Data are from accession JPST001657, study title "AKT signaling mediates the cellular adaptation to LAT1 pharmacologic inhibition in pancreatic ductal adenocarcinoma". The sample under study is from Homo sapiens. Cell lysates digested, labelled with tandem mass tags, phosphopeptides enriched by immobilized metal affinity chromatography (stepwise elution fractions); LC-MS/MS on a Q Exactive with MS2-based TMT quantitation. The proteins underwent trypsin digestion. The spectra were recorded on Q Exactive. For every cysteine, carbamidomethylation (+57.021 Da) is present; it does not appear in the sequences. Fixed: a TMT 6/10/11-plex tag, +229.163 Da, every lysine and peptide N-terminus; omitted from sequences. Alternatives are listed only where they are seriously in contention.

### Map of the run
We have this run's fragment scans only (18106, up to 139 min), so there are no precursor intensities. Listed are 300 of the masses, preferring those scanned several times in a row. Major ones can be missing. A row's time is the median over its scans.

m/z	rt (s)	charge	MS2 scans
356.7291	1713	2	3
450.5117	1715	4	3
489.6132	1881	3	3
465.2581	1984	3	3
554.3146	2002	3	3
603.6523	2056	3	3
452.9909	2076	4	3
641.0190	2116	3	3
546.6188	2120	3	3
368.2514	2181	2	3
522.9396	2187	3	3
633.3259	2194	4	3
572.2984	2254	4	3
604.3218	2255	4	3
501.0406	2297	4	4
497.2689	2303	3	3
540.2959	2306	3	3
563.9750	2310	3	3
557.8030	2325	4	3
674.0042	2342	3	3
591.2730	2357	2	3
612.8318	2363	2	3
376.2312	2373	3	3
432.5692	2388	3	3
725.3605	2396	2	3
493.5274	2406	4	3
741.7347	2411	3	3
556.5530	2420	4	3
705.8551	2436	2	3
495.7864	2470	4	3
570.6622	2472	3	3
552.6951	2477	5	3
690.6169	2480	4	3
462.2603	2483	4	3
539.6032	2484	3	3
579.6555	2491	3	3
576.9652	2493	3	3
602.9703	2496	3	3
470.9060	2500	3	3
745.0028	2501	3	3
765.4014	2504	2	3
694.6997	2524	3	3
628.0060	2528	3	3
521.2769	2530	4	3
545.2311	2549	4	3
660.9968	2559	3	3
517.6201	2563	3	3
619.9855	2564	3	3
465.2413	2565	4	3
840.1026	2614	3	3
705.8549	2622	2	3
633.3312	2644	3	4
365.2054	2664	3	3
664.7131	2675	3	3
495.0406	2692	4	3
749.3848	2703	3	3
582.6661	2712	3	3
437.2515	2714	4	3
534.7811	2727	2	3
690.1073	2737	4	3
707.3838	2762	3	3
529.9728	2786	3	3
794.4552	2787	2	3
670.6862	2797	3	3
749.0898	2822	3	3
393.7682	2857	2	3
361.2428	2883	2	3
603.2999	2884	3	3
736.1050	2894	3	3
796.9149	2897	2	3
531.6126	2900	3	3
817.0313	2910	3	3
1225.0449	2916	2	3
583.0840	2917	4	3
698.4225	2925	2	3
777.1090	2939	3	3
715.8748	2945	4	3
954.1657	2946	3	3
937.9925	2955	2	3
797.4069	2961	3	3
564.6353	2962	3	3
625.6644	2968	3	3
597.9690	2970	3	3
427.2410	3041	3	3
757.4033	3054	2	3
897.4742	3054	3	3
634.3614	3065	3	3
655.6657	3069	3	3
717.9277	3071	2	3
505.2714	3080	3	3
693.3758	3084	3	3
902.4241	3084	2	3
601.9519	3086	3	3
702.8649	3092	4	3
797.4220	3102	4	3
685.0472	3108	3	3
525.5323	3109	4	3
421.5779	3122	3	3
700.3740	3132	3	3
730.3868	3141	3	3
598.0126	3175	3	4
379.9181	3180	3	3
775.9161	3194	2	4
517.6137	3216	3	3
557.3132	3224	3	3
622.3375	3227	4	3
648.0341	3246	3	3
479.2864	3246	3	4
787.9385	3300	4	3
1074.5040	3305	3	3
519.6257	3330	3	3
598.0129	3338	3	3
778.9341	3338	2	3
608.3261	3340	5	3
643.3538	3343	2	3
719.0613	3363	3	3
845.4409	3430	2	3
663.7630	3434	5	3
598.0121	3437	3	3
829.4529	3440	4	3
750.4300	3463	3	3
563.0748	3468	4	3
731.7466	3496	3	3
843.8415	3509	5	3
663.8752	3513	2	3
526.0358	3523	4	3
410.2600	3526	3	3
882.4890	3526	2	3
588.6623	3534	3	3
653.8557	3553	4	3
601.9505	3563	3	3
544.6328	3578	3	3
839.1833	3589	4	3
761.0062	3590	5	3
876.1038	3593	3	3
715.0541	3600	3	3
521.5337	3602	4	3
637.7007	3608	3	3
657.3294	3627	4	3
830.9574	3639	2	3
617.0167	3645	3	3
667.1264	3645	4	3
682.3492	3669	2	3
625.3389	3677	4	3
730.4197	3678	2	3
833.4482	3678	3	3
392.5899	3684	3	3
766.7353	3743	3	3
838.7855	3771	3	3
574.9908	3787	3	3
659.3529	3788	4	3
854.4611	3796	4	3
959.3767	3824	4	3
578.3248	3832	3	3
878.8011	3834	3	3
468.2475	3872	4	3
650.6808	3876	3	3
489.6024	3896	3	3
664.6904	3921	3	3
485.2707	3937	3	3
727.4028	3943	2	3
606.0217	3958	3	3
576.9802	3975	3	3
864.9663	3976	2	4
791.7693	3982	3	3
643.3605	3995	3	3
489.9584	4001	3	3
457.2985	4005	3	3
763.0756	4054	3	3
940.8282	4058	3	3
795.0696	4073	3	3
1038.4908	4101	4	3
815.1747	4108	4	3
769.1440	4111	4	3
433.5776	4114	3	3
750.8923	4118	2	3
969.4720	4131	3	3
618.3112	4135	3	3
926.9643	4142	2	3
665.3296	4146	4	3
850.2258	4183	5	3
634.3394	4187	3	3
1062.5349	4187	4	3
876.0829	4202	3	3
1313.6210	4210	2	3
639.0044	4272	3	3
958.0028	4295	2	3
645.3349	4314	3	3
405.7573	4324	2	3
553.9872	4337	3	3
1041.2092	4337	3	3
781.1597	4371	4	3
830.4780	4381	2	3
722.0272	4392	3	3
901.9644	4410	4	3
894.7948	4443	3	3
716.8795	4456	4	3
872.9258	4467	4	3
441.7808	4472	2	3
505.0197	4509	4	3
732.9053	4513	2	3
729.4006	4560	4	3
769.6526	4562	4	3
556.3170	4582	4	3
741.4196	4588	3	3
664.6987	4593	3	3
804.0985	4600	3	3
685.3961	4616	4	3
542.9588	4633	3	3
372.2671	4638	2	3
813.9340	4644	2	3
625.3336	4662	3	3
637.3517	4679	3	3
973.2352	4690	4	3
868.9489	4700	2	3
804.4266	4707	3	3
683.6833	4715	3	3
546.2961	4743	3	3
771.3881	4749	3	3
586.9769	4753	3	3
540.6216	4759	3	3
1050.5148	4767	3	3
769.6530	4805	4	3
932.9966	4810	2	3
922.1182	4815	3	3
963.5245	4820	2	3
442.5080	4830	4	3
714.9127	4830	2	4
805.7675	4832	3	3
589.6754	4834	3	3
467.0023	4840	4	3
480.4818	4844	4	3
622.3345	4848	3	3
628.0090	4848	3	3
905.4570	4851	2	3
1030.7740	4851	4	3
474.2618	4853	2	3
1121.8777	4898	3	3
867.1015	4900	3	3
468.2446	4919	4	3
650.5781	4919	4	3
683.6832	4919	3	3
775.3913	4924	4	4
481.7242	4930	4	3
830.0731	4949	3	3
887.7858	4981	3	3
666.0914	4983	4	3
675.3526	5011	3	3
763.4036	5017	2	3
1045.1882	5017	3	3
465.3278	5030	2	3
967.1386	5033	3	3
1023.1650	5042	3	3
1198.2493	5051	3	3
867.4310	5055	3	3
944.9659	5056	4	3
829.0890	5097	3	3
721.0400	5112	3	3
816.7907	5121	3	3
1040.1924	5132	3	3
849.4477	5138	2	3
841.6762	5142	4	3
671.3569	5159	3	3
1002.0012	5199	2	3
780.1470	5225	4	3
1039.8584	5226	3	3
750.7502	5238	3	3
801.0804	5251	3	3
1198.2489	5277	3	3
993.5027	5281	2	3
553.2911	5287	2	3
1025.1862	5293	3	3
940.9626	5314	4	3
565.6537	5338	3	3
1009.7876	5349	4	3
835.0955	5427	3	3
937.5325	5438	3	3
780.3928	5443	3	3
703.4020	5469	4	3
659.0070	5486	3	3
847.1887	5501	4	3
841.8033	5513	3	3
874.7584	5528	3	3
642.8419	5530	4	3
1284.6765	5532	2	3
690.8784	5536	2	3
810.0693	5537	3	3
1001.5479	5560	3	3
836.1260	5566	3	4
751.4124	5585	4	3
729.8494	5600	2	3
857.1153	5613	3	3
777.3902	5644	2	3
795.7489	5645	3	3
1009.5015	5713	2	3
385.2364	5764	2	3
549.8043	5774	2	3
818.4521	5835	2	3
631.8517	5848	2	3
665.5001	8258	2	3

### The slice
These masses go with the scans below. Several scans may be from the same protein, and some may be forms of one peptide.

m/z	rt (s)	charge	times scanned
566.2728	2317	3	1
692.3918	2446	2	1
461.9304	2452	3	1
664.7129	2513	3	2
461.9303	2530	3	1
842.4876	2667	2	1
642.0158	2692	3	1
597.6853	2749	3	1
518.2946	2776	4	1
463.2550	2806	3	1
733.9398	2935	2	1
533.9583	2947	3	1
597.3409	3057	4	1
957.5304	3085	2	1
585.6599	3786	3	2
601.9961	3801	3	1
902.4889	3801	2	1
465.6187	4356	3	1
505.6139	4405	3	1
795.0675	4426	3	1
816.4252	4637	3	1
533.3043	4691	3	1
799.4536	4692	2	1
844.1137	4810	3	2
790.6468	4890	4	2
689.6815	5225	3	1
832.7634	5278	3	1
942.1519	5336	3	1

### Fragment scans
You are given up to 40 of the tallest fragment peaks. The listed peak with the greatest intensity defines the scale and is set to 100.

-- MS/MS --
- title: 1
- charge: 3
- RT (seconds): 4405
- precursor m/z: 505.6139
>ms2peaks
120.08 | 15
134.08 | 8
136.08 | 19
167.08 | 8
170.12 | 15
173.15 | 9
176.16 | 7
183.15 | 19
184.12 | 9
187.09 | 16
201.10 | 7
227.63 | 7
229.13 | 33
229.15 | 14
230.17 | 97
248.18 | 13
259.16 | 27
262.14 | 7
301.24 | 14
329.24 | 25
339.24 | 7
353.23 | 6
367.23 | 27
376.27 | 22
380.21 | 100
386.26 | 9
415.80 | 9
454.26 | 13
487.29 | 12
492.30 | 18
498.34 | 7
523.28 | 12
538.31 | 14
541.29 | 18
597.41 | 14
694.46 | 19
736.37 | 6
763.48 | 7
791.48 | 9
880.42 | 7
Proposed sequence: HSSIS(ph)PVRLPL
Estimated confidence: good
Close rivals: HSS(ph)ISPVRLPL (speculative)
The fragments leave the site open.
Labelled peaks for the leading candidate:
184.12: b1^2+
227.63: b2^2+
229.15: y2
230.17: intact tag
262.14: b3-18^2+
339.24: a1
353.23: int(PVR)
367.23: b1
454.26: b2
498.34: y4
523.28: b3-18
538.31: b8-98^2+
541.29: b3
597.41: y5
694.46: y6
763.48: y7-98

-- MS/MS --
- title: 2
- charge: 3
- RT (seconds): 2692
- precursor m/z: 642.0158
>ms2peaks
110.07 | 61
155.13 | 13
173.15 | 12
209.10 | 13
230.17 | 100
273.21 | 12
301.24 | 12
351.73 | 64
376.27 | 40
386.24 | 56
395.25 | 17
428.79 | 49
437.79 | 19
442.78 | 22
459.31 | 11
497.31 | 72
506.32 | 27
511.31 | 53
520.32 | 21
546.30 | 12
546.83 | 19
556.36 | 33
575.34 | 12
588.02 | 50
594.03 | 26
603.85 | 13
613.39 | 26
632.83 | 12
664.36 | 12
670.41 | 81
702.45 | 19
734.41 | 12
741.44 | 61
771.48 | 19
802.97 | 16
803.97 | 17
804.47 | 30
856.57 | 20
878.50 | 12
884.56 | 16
Proposed sequence: KDS(ph)IHAGGPM(ox)K
Estimated confidence: firm
Labelled peaks:
110.07: Imm-H
230.17: intact tag
351.73: b2^2+
376.27: y1
386.24: b3-98^2+
442.78: b4-98^2+
459.31: y2-64
511.31: b5-98^2+
546.83: b6-98^2+
556.36: y3-64
575.34: b7-98^2+
603.85: b8-98^2+
613.39: y4-64
670.41: y5-64
702.45: b2
734.41: y5
741.44: y6-64
771.48: b3-98
878.50: y7-64
884.56: b4-98

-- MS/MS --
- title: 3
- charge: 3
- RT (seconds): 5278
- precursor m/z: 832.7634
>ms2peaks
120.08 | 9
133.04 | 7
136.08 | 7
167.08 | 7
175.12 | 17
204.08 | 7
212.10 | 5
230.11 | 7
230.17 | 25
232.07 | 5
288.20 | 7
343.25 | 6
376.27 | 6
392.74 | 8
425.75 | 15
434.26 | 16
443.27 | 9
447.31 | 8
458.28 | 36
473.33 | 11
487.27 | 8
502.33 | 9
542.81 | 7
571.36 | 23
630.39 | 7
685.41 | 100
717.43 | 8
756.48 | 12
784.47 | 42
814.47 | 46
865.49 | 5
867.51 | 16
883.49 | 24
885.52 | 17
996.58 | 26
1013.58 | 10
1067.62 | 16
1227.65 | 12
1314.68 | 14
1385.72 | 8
Proposed sequence: LDLNVTQASCAIS(ph)PSQTLIR
Estimated confidence: firm
Labelled peaks:
133.04: Imm-C(cam)
175.12: y1
204.08: int(CA-28)
212.10: int(TQ-18)
230.11: int(TQ)
230.17: intact tag
232.07: int(CA)
288.20: y2
343.25: b1
458.28: b2
502.33: y4
571.36: b3
630.39: y5
685.41: b4
717.43: y6
756.48: a5
784.47: b5
814.47: y7
867.51: b6-18
883.49: y8-98
885.52: b6
996.58: y9-98
1013.58: b7
1067.62: y10-98
1227.65: y11-98

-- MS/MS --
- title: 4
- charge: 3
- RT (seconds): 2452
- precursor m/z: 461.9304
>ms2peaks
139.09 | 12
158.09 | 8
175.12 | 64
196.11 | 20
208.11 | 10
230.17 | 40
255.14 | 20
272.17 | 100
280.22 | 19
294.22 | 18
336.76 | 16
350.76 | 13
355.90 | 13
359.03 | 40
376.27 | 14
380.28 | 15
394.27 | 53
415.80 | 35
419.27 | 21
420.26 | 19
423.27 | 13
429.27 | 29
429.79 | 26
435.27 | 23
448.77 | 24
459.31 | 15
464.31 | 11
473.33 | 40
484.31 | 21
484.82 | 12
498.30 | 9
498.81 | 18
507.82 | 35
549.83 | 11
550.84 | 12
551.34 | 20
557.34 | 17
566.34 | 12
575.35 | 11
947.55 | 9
Proposed sequence: KLSASS(ph)PR
Estimated confidence: good
Close rivals: KLSAS(ph)SPR (speculative)
The fragments leave the site open.
Labelled peaks for the leading candidate:
158.09: y1-17
175.12: y1
230.17: intact tag
255.14: y2-17
272.17: y2
294.22: b1^2+
350.76: b2^2+
394.27: b3^2+
429.27: precursor-98^3+
429.79: b4^2+
464.31: b5-18^2+
507.82: b6-98^2+

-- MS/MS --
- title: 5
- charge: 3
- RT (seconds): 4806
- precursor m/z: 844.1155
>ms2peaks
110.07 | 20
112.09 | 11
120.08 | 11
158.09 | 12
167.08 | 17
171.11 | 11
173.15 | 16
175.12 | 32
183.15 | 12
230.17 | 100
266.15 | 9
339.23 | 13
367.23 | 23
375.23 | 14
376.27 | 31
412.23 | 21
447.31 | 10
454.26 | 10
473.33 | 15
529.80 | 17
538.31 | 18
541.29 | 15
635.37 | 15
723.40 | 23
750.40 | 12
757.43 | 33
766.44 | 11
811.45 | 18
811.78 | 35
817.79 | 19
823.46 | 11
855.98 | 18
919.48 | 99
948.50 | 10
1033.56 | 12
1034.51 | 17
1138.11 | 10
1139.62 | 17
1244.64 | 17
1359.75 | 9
Proposed sequence: HSSIS(ph)PVRLPLNSSLGAELSR with an M+1 precursor
Estimated confidence: fair
Labelled peaks:
110.07: Imm-H
112.09: Imm-R-17
158.09: y1-17
175.12: y1
230.17: intact tag
339.23: a1
367.23: b1
375.23: y3
454.26: b2
538.31: b8-98^2+
541.29: b3
723.40: b5-98
919.48: y9

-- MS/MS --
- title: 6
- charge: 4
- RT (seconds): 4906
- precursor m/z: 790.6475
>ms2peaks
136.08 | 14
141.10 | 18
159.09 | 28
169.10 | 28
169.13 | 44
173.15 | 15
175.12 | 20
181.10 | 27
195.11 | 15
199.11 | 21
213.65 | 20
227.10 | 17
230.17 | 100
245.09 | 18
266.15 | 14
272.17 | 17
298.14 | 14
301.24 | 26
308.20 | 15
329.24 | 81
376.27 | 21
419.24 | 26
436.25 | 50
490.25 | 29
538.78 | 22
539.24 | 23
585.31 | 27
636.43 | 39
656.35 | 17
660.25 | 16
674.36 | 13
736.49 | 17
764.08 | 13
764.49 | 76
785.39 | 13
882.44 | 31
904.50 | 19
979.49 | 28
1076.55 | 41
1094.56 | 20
Proposed sequence: VPPLQPM(ox)GPTCPTPAPVPPPEAPS(ph)PFR
Estimated confidence: good
Labelled peaks:
141.10: int(PA-28)
169.10: int(PA)
175.12: y1
181.10: int(PT-18)
195.11: int(PP)
199.11: int(PT)
227.10: int(PE)
230.17: intact tag
245.09: int(PM(ox))
266.15: int(PAP)
298.14: int(PEA)
301.24: a1
308.20: int(PPL)
329.24: b1
419.24: y3
436.25: int(PPLQ)
490.25: y9-98^2+
538.78: y10-98^2+
539.24: y9^2+
585.31: y5-98
636.43: b4
656.35: y6-98
660.25: int(PM(ox)GPTC)
736.49: a5
764.49: b5
785.39: y7-98
882.44: y8-98
979.49: y9-98
1076.55: y10-98

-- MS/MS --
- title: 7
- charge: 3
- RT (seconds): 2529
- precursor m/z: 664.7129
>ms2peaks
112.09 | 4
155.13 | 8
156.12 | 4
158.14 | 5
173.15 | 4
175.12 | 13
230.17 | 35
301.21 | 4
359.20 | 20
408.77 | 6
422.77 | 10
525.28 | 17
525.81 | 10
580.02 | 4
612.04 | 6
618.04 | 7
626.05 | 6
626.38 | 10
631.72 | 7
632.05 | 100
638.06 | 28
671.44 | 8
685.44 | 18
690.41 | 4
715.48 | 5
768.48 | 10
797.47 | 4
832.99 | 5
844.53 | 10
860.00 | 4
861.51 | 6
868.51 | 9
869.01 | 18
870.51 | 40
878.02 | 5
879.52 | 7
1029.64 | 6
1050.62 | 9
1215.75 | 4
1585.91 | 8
Proposed sequence: AGKEPAKPS(ph)PSR
Estimated confidence: firm
Labelled peaks:
112.09: Imm-R-17
175.12: y1
230.17: intact tag
301.21: b1
359.20: y3
422.77: b4^2+
525.28: y5-98
525.81: y8-98^2+
632.05: precursor-98^3+
685.44: b7^2+
715.48: b3
768.48: b9-98^2+
797.47: y11-98^2+
844.53: b4
1050.62: y8-98

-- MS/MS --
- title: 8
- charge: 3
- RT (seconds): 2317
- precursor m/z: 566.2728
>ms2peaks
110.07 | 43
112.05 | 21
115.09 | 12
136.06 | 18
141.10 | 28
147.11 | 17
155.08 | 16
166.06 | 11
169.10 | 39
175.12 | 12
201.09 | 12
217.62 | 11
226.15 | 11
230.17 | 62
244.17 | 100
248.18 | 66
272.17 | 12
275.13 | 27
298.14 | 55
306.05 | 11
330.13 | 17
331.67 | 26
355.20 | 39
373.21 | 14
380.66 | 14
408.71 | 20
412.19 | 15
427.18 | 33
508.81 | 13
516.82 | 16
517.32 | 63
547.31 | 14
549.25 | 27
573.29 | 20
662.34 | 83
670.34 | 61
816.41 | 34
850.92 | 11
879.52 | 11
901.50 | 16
Proposed sequence: no reliable match

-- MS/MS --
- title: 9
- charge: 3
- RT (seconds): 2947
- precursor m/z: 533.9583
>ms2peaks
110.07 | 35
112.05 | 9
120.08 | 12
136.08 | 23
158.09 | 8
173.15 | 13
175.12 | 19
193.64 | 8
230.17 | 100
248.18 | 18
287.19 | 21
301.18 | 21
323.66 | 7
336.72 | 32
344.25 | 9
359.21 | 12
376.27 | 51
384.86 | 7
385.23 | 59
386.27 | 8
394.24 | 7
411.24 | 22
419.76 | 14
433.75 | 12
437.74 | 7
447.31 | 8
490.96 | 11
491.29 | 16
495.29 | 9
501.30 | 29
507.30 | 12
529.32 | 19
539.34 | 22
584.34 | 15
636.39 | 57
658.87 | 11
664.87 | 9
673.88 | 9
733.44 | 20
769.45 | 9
Proposed sequence: RQSVS(ph)PPYK
Estimated confidence: firm
Labelled peaks:
136.08: Imm-Y
193.64: b1^2+
230.17: intact tag
301.18: b3^2+
376.27: y1
385.23: b5-98^2+
386.27: b1
433.75: b6-98^2+
501.30: precursor-98^3+
539.34: y2
584.34: b3-17
636.39: y3
733.44: y4
769.45: b5-98

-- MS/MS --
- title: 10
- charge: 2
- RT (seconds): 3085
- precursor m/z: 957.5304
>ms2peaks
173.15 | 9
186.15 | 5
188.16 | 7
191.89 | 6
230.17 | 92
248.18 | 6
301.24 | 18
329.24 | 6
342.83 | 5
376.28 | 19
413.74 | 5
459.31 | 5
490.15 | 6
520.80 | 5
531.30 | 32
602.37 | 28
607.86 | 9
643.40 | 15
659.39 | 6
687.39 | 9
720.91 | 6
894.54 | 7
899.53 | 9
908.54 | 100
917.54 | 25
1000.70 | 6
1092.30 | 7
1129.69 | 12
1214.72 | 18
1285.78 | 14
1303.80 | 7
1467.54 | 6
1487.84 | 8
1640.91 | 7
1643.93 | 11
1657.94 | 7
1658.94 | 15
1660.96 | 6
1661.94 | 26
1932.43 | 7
Proposed sequence: VSDGVTKS(ph)PEK
Estimated confidence: good
Close rivals: VSDGVT(ph)KSPEK (speculative)
The fragments leave the site open.
Labelled peaks for the leading candidate:
230.17: intact tag
301.24: a1
329.24: b1
376.28: y1
459.31: int(TK)
531.30: b3
602.37: y3
607.86: b8-98^2+
643.40: y8-98^2+
659.39: a5
687.39: b5
720.91: b10-98^2+
908.54: precursor-98^2+
1129.69: y6-98
1214.72: b8-98
1285.78: y8-98
1487.84: y10-98

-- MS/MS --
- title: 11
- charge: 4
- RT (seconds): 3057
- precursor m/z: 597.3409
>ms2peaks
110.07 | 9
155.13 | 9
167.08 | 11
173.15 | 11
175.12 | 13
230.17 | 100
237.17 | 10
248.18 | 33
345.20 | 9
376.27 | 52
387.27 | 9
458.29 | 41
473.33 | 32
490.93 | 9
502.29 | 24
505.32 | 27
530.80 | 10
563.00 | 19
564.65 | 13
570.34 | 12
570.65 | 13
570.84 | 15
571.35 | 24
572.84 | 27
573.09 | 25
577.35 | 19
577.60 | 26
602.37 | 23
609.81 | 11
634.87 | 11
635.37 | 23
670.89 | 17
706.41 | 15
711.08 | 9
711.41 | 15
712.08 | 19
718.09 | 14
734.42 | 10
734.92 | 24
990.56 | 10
Proposed sequence: DKVSDGVTKS(ph)PEK
Estimated confidence: good
Close rivals: DKVSDGVT(ph)KSPEK (speculative)
The fragments leave the site open.
Labelled peaks for the leading candidate:
230.17: intact tag
345.20: b1
376.27: y1
502.29: b5^2+
505.32: y2
530.80: b6^2+
572.84: precursor-98^4+
573.09: precursor-98^4+ 13C
602.37: y3

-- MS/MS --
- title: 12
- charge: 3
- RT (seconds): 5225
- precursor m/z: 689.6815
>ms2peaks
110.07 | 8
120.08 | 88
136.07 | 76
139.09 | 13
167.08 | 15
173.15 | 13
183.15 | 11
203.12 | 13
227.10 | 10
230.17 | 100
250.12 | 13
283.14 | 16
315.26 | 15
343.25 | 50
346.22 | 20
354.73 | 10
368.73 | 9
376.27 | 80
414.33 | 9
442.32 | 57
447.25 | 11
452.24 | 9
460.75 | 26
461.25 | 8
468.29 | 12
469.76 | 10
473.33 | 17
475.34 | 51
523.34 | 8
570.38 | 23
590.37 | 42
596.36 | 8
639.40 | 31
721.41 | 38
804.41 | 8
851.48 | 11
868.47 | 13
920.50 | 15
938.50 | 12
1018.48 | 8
Proposed sequence: unassigned

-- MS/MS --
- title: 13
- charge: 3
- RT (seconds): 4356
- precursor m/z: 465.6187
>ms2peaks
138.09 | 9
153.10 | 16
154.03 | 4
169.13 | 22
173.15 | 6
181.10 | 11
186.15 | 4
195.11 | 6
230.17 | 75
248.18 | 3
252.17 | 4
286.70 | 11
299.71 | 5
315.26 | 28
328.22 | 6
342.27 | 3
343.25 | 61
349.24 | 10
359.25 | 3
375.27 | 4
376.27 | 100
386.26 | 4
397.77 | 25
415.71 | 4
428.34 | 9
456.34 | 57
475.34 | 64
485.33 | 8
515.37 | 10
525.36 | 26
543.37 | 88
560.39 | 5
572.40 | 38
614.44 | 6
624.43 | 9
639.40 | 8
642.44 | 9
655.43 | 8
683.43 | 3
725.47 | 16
Proposed sequence: IISVT(ph)PVK
Estimated confidence: firm
Labelled peaks:
230.17: intact tag
286.70: y3^2+
315.26: a1
328.22: y4-98^2+
343.25: b1
359.25: y1-17
376.27: y1
428.34: a2
456.34: b2
475.34: y2
515.37: a3
525.36: b3-18
543.37: b3
572.40: y3
614.44: a4
624.43: b4-18
642.44: b4
655.43: y4-98
725.47: b5-98

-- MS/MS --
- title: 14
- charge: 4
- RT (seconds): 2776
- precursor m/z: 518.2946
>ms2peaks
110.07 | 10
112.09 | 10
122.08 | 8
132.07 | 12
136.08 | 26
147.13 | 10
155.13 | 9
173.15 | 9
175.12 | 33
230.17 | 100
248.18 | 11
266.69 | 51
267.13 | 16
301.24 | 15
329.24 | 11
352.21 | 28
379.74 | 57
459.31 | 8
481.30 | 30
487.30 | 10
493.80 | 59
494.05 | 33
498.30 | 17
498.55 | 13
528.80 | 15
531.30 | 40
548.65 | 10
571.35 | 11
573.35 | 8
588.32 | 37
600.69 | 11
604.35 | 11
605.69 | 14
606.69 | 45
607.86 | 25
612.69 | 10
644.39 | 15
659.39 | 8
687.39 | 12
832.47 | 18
Relative to scan 10, this peptide measures about 156.10 Da heavier. Shared peaks include that scan's b1, b3 and b5.
Proposed sequence: VSDGVTKS(ph)PEKR
Estimated confidence: good
Labelled peaks:
112.09: Imm-R-17
175.12: y1
230.17: intact tag
266.69: y2^2+
301.24: a1
329.24: b1
379.74: y4^2+
459.31: int(TK)
487.30: int(EK)
493.80: precursor-98^4+
494.05: precursor-98^4+ 13C
531.30: b3
573.35: b7^2+
588.32: b4
607.86: b8-98^2+
644.39: y3-17
659.39: a5
687.39: b5

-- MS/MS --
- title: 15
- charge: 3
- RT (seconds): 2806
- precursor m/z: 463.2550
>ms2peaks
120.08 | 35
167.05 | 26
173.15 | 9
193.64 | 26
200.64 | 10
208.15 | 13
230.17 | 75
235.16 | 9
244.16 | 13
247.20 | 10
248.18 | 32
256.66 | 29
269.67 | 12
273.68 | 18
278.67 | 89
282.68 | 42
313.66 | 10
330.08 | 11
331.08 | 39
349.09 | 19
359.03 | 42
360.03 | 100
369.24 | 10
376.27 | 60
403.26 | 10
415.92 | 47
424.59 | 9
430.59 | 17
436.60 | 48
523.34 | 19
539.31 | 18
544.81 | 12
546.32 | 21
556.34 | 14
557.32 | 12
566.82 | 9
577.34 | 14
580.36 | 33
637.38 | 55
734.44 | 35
Proposed sequence: RTS(ph)PGGFK
Estimated confidence: good
Close rivals: RT(ph)SPGGFK (speculative)
The fragments leave the site open.
Labelled peaks for the leading candidate:
120.08: Imm-F
193.64: b1^2+
235.16: b2-18^2+
244.16: b2^2+
278.67: b3-98^2+
376.27: y1
430.59: precursor-98^3+
523.34: y2
556.34: b3-98
580.36: y3
637.38: y4
734.44: y5

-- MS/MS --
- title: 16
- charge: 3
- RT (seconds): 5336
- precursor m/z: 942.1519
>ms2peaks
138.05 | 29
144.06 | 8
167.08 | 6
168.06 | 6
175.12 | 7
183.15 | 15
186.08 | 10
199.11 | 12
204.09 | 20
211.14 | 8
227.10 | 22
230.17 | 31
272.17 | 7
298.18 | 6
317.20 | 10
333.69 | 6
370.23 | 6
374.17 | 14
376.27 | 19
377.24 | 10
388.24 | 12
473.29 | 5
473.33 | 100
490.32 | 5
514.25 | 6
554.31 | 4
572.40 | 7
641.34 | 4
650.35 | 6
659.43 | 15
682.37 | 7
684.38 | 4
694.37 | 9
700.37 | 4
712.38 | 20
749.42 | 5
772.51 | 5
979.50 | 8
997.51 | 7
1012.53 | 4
Proposed sequence: SAPS(ph)SAPSTPLSTDAPEFLSVPK
Estimated confidence: tentative
Close rivals: SAPSS(ph)APSTPLSTDAPEFLSVPK (speculative); SAPSSAPST(ph)PLSTDAPEFLSVPK (speculative); SAPSSAPS(ph)TPLSTDAPEFLSVPK (speculative)
The fragments leave the site open.
Labelled peaks for the leading candidate:
183.15: int(PL-28)
199.11: int(TP)
211.14: int(PL)
227.10: int(PE)
230.17: intact tag
298.18: int(PLS)
317.20: b1
370.23: b2-18
374.17: int(PEF)
376.27: y1
388.24: b2
473.33: y2
514.25: int(PLSTD)
554.31: b4-98
572.40: y3
641.34: b5-98
659.43: y4
712.38: b6-98
772.51: y5
997.51: b9-98

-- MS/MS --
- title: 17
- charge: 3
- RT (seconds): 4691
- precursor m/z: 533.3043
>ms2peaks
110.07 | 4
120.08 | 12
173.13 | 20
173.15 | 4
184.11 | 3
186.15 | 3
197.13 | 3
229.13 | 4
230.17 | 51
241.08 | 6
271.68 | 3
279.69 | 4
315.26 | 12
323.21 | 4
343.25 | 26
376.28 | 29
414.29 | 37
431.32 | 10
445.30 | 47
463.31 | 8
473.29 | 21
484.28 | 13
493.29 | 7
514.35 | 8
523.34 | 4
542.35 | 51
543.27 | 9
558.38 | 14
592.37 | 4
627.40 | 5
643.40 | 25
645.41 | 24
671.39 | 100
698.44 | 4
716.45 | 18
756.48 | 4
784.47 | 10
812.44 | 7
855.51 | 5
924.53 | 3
Proposed sequence: IAQEIASLS(ph)K
Estimated confidence: firm
Labelled peaks:
230.17: intact tag
279.69: y3-98^2+
315.26: a1
323.21: y4-98^2+
343.25: b1
376.28: y1
414.29: b2
445.30: y2-98
514.35: a3
542.35: b3
543.27: y2
558.38: y3-98
643.40: a4
645.41: y4-98
671.39: b4
716.45: y5-98
756.48: a5
784.47: b5
855.51: b6
924.53: b7-18

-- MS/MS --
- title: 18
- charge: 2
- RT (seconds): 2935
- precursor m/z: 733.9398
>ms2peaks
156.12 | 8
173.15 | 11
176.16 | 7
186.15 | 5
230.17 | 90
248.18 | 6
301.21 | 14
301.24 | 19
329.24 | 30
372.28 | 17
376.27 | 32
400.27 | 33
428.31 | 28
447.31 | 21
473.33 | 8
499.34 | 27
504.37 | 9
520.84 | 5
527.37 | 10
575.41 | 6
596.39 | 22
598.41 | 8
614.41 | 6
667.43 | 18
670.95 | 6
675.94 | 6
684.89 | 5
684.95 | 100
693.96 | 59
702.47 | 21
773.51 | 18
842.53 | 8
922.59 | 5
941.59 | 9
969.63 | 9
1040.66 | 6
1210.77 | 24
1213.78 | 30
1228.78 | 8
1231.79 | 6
Proposed sequence: unassigned

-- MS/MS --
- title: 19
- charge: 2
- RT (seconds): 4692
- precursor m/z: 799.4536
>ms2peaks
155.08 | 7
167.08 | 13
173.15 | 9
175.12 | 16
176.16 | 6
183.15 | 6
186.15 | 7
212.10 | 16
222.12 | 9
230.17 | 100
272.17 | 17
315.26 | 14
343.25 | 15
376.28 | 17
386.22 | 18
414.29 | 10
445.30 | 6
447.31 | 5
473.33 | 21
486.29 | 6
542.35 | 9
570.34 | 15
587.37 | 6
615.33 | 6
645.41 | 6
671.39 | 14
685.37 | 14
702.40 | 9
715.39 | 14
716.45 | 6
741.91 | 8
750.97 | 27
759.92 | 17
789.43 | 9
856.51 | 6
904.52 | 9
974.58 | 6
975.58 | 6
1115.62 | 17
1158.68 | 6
The same neutral mass as scan 17, at another charge and at about the same time. The peaks in common include that scan's b1, b2, b3, b4 and y1.
Proposed sequence: IAQEIASLS(ph)K
Estimated confidence: good
Close rivals: IAQEIAS(ph)LSK (speculative)
The fragments leave the site open.
Labelled peaks for the leading candidate:
230.17: intact tag
315.26: a1
343.25: b1
376.28: y1
414.29: b2
445.30: y2-98
542.35: b3
645.41: y4-98
671.39: b4
716.45: y5-98

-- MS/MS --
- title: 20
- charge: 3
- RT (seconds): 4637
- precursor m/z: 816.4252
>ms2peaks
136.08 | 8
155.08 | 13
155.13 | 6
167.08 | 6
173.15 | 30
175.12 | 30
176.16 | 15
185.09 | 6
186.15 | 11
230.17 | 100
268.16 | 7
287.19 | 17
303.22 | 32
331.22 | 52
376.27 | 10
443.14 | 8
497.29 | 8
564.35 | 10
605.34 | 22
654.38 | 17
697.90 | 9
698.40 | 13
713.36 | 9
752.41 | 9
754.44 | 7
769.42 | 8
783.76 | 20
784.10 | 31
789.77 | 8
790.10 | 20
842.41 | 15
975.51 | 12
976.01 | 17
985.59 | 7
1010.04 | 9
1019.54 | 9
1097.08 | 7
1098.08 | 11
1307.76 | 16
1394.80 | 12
Proposed sequence: TPS(ph)SEEISPTKFPGLYR
Estimated confidence: fair
Close rivals: TPSS(ph)EEISPTKFPGLYR (speculative)
The fragments leave the site open.
Labelled peaks for the leading candidate:
136.08: Imm-Y
155.08: int(PG)
167.08: int(SP-18)
175.12: y1
185.09: int(SP)
230.17: intact tag
268.16: int(PGL)
303.22: a1
331.22: b1
497.29: b3-98
605.34: y5
654.38: y9^2+
697.90: y10^2+
698.40: y10^2+ 13C
713.36: b5-98
752.41: y6
754.44: y11^2+
783.76: precursor-98^3+
784.10: precursor-98^3+ 13C
842.41: b6-98
1010.04: y16-98^2+
1307.76: y9
1394.80: y10

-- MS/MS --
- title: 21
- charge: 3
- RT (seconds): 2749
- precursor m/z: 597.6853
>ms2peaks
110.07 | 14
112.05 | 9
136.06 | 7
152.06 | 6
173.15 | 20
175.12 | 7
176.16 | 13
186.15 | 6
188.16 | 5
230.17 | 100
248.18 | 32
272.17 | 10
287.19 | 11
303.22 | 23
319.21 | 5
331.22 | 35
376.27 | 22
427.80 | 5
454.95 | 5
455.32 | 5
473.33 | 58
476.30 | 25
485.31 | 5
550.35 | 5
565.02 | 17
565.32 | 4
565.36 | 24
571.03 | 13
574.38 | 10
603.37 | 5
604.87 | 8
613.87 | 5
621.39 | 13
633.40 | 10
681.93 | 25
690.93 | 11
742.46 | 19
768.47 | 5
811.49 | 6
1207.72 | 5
Proposed sequence: TPPKS(ph)PATPK
Estimated confidence: firm
Labelled peaks:
230.17: intact tag
303.22: a1
331.22: b1
376.27: y1
455.32: y2-18
473.33: y2
476.30: b5-98^2+
565.02: precursor-98^3+
565.36: precursor-98^3+ 13C
574.38: y3
633.40: y8-98^2+
681.93: y9-98^2+
742.46: y5
811.49: y6-98

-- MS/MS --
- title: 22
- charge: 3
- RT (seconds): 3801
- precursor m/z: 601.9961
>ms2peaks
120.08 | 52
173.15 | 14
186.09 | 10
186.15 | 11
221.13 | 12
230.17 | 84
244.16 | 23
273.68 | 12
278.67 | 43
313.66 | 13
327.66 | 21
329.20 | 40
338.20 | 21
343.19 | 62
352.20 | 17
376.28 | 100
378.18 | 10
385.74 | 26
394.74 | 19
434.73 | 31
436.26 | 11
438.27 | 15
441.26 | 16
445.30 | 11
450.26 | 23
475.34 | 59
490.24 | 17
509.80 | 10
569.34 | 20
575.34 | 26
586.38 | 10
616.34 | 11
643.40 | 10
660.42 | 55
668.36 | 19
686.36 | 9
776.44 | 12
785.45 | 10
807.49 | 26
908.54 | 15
Proposed sequence: TRS(ph)EITFGQVK
Estimated confidence: good
Labelled peaks:
120.08: Imm-F
186.09: int(GQ)
230.17: intact tag
244.16: b2^2+
278.67: b3-98^2+
327.66: b3^2+
343.19: b4-98^2+
376.28: y1
450.26: b6-98^2+
475.34: y2
490.24: b6-18^2+
569.34: precursor-98^3+
586.38: y3-17
616.34: b9-98^2+
643.40: y4-17
660.42: y4
807.49: y5
908.54: y6

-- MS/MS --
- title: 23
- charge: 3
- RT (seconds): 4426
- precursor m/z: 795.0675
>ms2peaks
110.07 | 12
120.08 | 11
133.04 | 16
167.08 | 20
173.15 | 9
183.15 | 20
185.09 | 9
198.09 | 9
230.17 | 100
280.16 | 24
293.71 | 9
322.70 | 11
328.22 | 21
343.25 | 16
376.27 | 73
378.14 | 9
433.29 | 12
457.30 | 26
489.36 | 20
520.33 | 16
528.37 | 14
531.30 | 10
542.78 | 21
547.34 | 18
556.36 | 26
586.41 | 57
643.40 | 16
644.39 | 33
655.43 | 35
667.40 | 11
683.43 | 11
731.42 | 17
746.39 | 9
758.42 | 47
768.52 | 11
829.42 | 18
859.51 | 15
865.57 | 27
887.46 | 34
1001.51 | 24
Proposed sequence: LNVSDENTASCPLS(ph)PIK
Estimated confidence: firm
Labelled peaks:
133.04: Imm-C(cam)
230.17: intact tag
293.71: y3^2+
328.22: y4-98^2+
343.25: b1
376.27: y1
378.14: int(PLS(ph))
457.30: b2
489.36: y2
528.37: a3
556.36: b3
586.41: y3
643.40: b4
655.43: y4-98
758.42: b5
768.52: y5-98
865.57: y6-98
887.46: b6
1001.51: b7

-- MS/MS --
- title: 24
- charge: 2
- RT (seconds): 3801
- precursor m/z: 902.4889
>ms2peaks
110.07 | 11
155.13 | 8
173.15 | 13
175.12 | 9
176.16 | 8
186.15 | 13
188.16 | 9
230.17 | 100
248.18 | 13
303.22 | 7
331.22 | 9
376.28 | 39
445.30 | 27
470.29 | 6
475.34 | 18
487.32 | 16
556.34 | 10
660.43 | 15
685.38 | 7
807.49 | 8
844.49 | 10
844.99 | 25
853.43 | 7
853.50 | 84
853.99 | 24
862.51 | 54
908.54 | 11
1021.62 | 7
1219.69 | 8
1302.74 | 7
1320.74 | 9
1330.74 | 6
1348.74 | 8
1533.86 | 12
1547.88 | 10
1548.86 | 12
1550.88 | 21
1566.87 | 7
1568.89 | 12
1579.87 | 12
The same neutral mass as scan 22, in a different charge state and at about the same time. Recurring here: that scan's y1, y2, y4, y5 and y6.
Proposed sequence: TRS(ph)EITFGQVK
Estimated confidence: firm
Labelled peaks:
230.17: intact tag
303.22: a1
331.22: b1
376.28: y1
470.29: b2-17
475.34: y2
487.32: b2
556.34: b3-98
660.43: y4
685.38: b4-98
807.49: y5
853.50: precursor-98^2+
908.54: y6
1021.62: y7
1219.69: y9-98
1330.74: b10-98

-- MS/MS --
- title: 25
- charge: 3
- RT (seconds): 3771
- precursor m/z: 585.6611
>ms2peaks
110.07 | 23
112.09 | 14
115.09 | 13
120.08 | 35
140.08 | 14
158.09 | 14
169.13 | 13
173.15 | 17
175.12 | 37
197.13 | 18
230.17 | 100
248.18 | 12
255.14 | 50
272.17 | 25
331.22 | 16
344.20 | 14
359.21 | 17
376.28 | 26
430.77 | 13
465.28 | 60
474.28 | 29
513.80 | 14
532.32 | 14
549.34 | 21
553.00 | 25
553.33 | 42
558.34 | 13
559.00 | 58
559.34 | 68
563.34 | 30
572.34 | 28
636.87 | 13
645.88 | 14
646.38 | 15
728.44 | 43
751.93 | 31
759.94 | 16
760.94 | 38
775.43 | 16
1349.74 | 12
Proposed sequence: ESKGS(ph)PVFLPR
Estimated confidence: firm
Labelled peaks:
112.09: Imm-R-17
120.08: Imm-F
158.09: y1-17
175.12: y1
230.17: intact tag
255.14: y2-17
272.17: y2
331.22: a1
344.20: int(PVF)
359.21: b1
430.77: b4^2+
465.28: b5-98^2+
513.80: b6-98^2+
532.32: y4
553.00: precursor-98^3+
553.33: precursor-98^3+ 13C
563.34: b7-98^2+
636.87: b8-98^2+
728.44: y6

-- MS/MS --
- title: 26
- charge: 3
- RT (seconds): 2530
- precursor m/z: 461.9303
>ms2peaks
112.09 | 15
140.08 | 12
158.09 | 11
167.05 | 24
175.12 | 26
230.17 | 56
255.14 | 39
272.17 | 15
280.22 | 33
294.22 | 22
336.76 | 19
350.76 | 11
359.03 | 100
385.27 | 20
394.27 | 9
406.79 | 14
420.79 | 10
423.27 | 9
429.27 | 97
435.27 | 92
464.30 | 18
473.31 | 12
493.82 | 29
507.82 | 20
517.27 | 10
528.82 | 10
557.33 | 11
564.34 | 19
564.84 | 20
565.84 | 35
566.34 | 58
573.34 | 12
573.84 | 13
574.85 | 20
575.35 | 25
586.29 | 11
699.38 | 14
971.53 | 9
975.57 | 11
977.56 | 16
Same precursor as scan 4. A modification may sit on another residue here, which would move the fragments between the two sites. Recurring here: that scan's b1^2+, b2^2+, y1 and y2.
Proposed sequence: KLS(ph)ASSPR
Estimated confidence: good
Close rivals: KLSASS(ph)PR (speculative)
The fragments leave the site open.
Labelled peaks for the leading candidate:
112.09: Imm-R-17
158.09: y1-17
175.12: y1
230.17: intact tag
255.14: y2-17
272.17: y2
294.22: b1^2+
350.76: b2^2+
385.27: b3-98^2+
420.79: b4-98^2+
429.27: precursor-98^3+
464.30: b5-98^2+
507.82: b6-98^2+
517.27: y5
586.29: y6-98
699.38: y7-98

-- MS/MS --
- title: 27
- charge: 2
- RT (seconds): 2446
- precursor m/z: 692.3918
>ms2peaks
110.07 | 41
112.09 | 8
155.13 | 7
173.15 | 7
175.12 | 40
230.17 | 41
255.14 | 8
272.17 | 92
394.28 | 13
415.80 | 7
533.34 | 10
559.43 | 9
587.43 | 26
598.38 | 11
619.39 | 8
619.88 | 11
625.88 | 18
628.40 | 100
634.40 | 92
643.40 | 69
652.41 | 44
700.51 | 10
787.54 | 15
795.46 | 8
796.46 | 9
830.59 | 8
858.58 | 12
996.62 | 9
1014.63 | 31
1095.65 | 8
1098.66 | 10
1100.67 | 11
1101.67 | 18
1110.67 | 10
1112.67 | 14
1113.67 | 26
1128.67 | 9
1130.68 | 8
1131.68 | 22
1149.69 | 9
Proposed sequence: KLSASS(ph)PR
Estimated confidence: good
Labelled peaks:
112.09: Imm-R-17
175.12: y1
230.17: intact tag
255.14: y2-17
272.17: y2
559.43: a1
587.43: b1
643.40: precursor-98^2+
700.51: b2
787.54: b3
830.59: a4
858.58: b4
1014.63: b6-98

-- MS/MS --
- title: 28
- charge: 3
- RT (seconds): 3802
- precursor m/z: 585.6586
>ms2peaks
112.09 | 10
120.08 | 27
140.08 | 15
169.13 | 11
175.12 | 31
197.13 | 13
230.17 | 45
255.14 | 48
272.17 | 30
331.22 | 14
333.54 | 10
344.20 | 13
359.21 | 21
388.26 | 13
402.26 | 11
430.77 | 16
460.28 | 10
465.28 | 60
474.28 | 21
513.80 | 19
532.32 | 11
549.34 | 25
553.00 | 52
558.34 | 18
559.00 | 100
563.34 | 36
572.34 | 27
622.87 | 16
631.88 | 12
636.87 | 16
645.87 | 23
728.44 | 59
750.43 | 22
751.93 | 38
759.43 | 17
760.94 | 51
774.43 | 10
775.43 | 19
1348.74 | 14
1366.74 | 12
Same precursor as scan 25. The peaks in common include scan 25's b1, b4^2+, y1, y2, y4 and y6.
Proposed sequence: ESKGS(ph)PVFLPR
Estimated confidence: firm
Labelled peaks:
112.09: Imm-R-17
120.08: Imm-F
169.13: int(PV-28)
175.12: y1
197.13: int(PV)
230.17: intact tag
255.14: y2-17
272.17: y2
331.22: a1
344.20: int(PVF)
359.21: b1
402.26: b3^2+
430.77: b4^2+
465.28: b5-98^2+
513.80: b6-98^2+
532.32: y4
553.00: precursor-98^3+
563.34: b7-98^2+
636.87: b8-98^2+
728.44: y6

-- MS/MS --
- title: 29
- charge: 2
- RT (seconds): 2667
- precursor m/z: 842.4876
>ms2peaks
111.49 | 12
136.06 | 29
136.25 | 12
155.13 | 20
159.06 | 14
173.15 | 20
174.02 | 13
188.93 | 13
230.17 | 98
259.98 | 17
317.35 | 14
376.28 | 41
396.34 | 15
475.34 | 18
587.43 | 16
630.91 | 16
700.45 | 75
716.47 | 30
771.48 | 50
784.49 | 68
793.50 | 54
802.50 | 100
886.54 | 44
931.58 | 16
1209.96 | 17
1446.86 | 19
Proposed sequence: KETS(ph)PQVK
Estimated confidence: good
Close rivals: KET(ph)SPQVK (speculative)
The fragments leave the site open.
Labelled peaks for the leading candidate:
230.17: intact tag
376.28: y1
475.34: y2
587.43: b1
700.45: y4
716.47: b2
793.50: precursor-98^2+
886.54: b4-98

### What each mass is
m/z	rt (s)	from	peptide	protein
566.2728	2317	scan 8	unassigned	-
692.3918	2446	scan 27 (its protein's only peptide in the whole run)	KLSASS(ph)PR	ZMYND11 (rests on one peptide)
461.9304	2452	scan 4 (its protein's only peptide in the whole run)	KLSASS(ph)PR (site uncertain)	ZMYND11 (rests on one peptide)
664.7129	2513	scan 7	AGKEPAKPS(ph)PSR	RALBP1
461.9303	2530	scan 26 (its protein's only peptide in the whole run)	KLS(ph)ASSPR (site uncertain)	ZMYND11 (rests on one peptide)
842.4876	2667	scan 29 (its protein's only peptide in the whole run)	KETS(ph)PQVK (site uncertain)	REXO4 (rests on one peptide)
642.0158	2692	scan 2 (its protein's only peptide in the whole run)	KDS(ph)IHAGGPM(ox)K	PPP3CC (rests on one peptide)
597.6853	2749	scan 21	TPPKS(ph)PATPK	MAP2
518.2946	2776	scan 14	VSDGVTKS(ph)PEKR	MAP2
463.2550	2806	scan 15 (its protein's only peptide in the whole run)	RTS(ph)PGGFK (site uncertain)	PPP4R3B (rests on one peptide)
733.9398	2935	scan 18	unassigned	-
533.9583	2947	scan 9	RQSVS(ph)PPYK	CDK12
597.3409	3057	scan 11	DKVSDGVTKS(ph)PEK (site uncertain)	MAP2
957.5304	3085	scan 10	VSDGVTKS(ph)PEK (site uncertain)	MAP2
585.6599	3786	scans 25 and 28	ESKGS(ph)PVFLPR	CDK12
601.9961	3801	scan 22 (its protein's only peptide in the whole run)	TRS(ph)EITFGQVK	MAP4K3 (rests on one peptide)
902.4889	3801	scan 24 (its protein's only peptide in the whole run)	TRS(ph)EITFGQVK	MAP4K3 (rests on one peptide)
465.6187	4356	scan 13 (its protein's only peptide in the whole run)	IISVT(ph)PVK	PDS5A (rests on one peptide)
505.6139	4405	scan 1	HSSIS(ph)PVRLPL (site uncertain)	CDK12
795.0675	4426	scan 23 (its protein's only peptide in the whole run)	LNVSDENTASCPLS(ph)PIK	LCORL (rests on one peptide)
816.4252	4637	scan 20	TPS(ph)SEEISPTKFPGLYR (site uncertain)	RALBP1
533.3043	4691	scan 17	IAQEIASLS(ph)K	RALBP1
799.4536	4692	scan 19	IAQEIASLS(ph)K (site uncertain)	RALBP1
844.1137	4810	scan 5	HSSIS(ph)PVRLPLNSSLGAELSR with an M+1 precursor (uncertain)	CDK12, if the peptide is right
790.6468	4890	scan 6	VPPLQPM(ox)GPTCPTPAPVPPPEAPS(ph)PFR	PELP1
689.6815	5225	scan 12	unassigned	-
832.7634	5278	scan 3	LDLNVTQASCAIS(ph)PSQTLIR	THSD1
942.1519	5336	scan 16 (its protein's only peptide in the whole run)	SAPS(ph)SAPSTPLSTDAPEFLSVPK (site uncertain)	PITPNC1 (rests on one peptide)

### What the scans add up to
- Scans 1, 9, 25 and 28: 3 peptides of Cyclin-dependent kinase 12 (CDK12, Q9NYV4). These scans cover residues 272-280, 381-391 and 419-429 of its 1490 residues. Scan 5 may belong here too.
- Scans 7, 17, 19 and 20: 3 peptides of RalA-binding protein 1 (RALBP1, Q15311). These scans cover residues 27-43, 455-464 and 637-648 of its 655 residues.
- Scans 10, 11, 14 and 21: 4 peptides of Microtubule-associated protein 2 (MAP2, P11137). These scans cover residues 1525-1538 and 1649-1658 of its 1827 residues.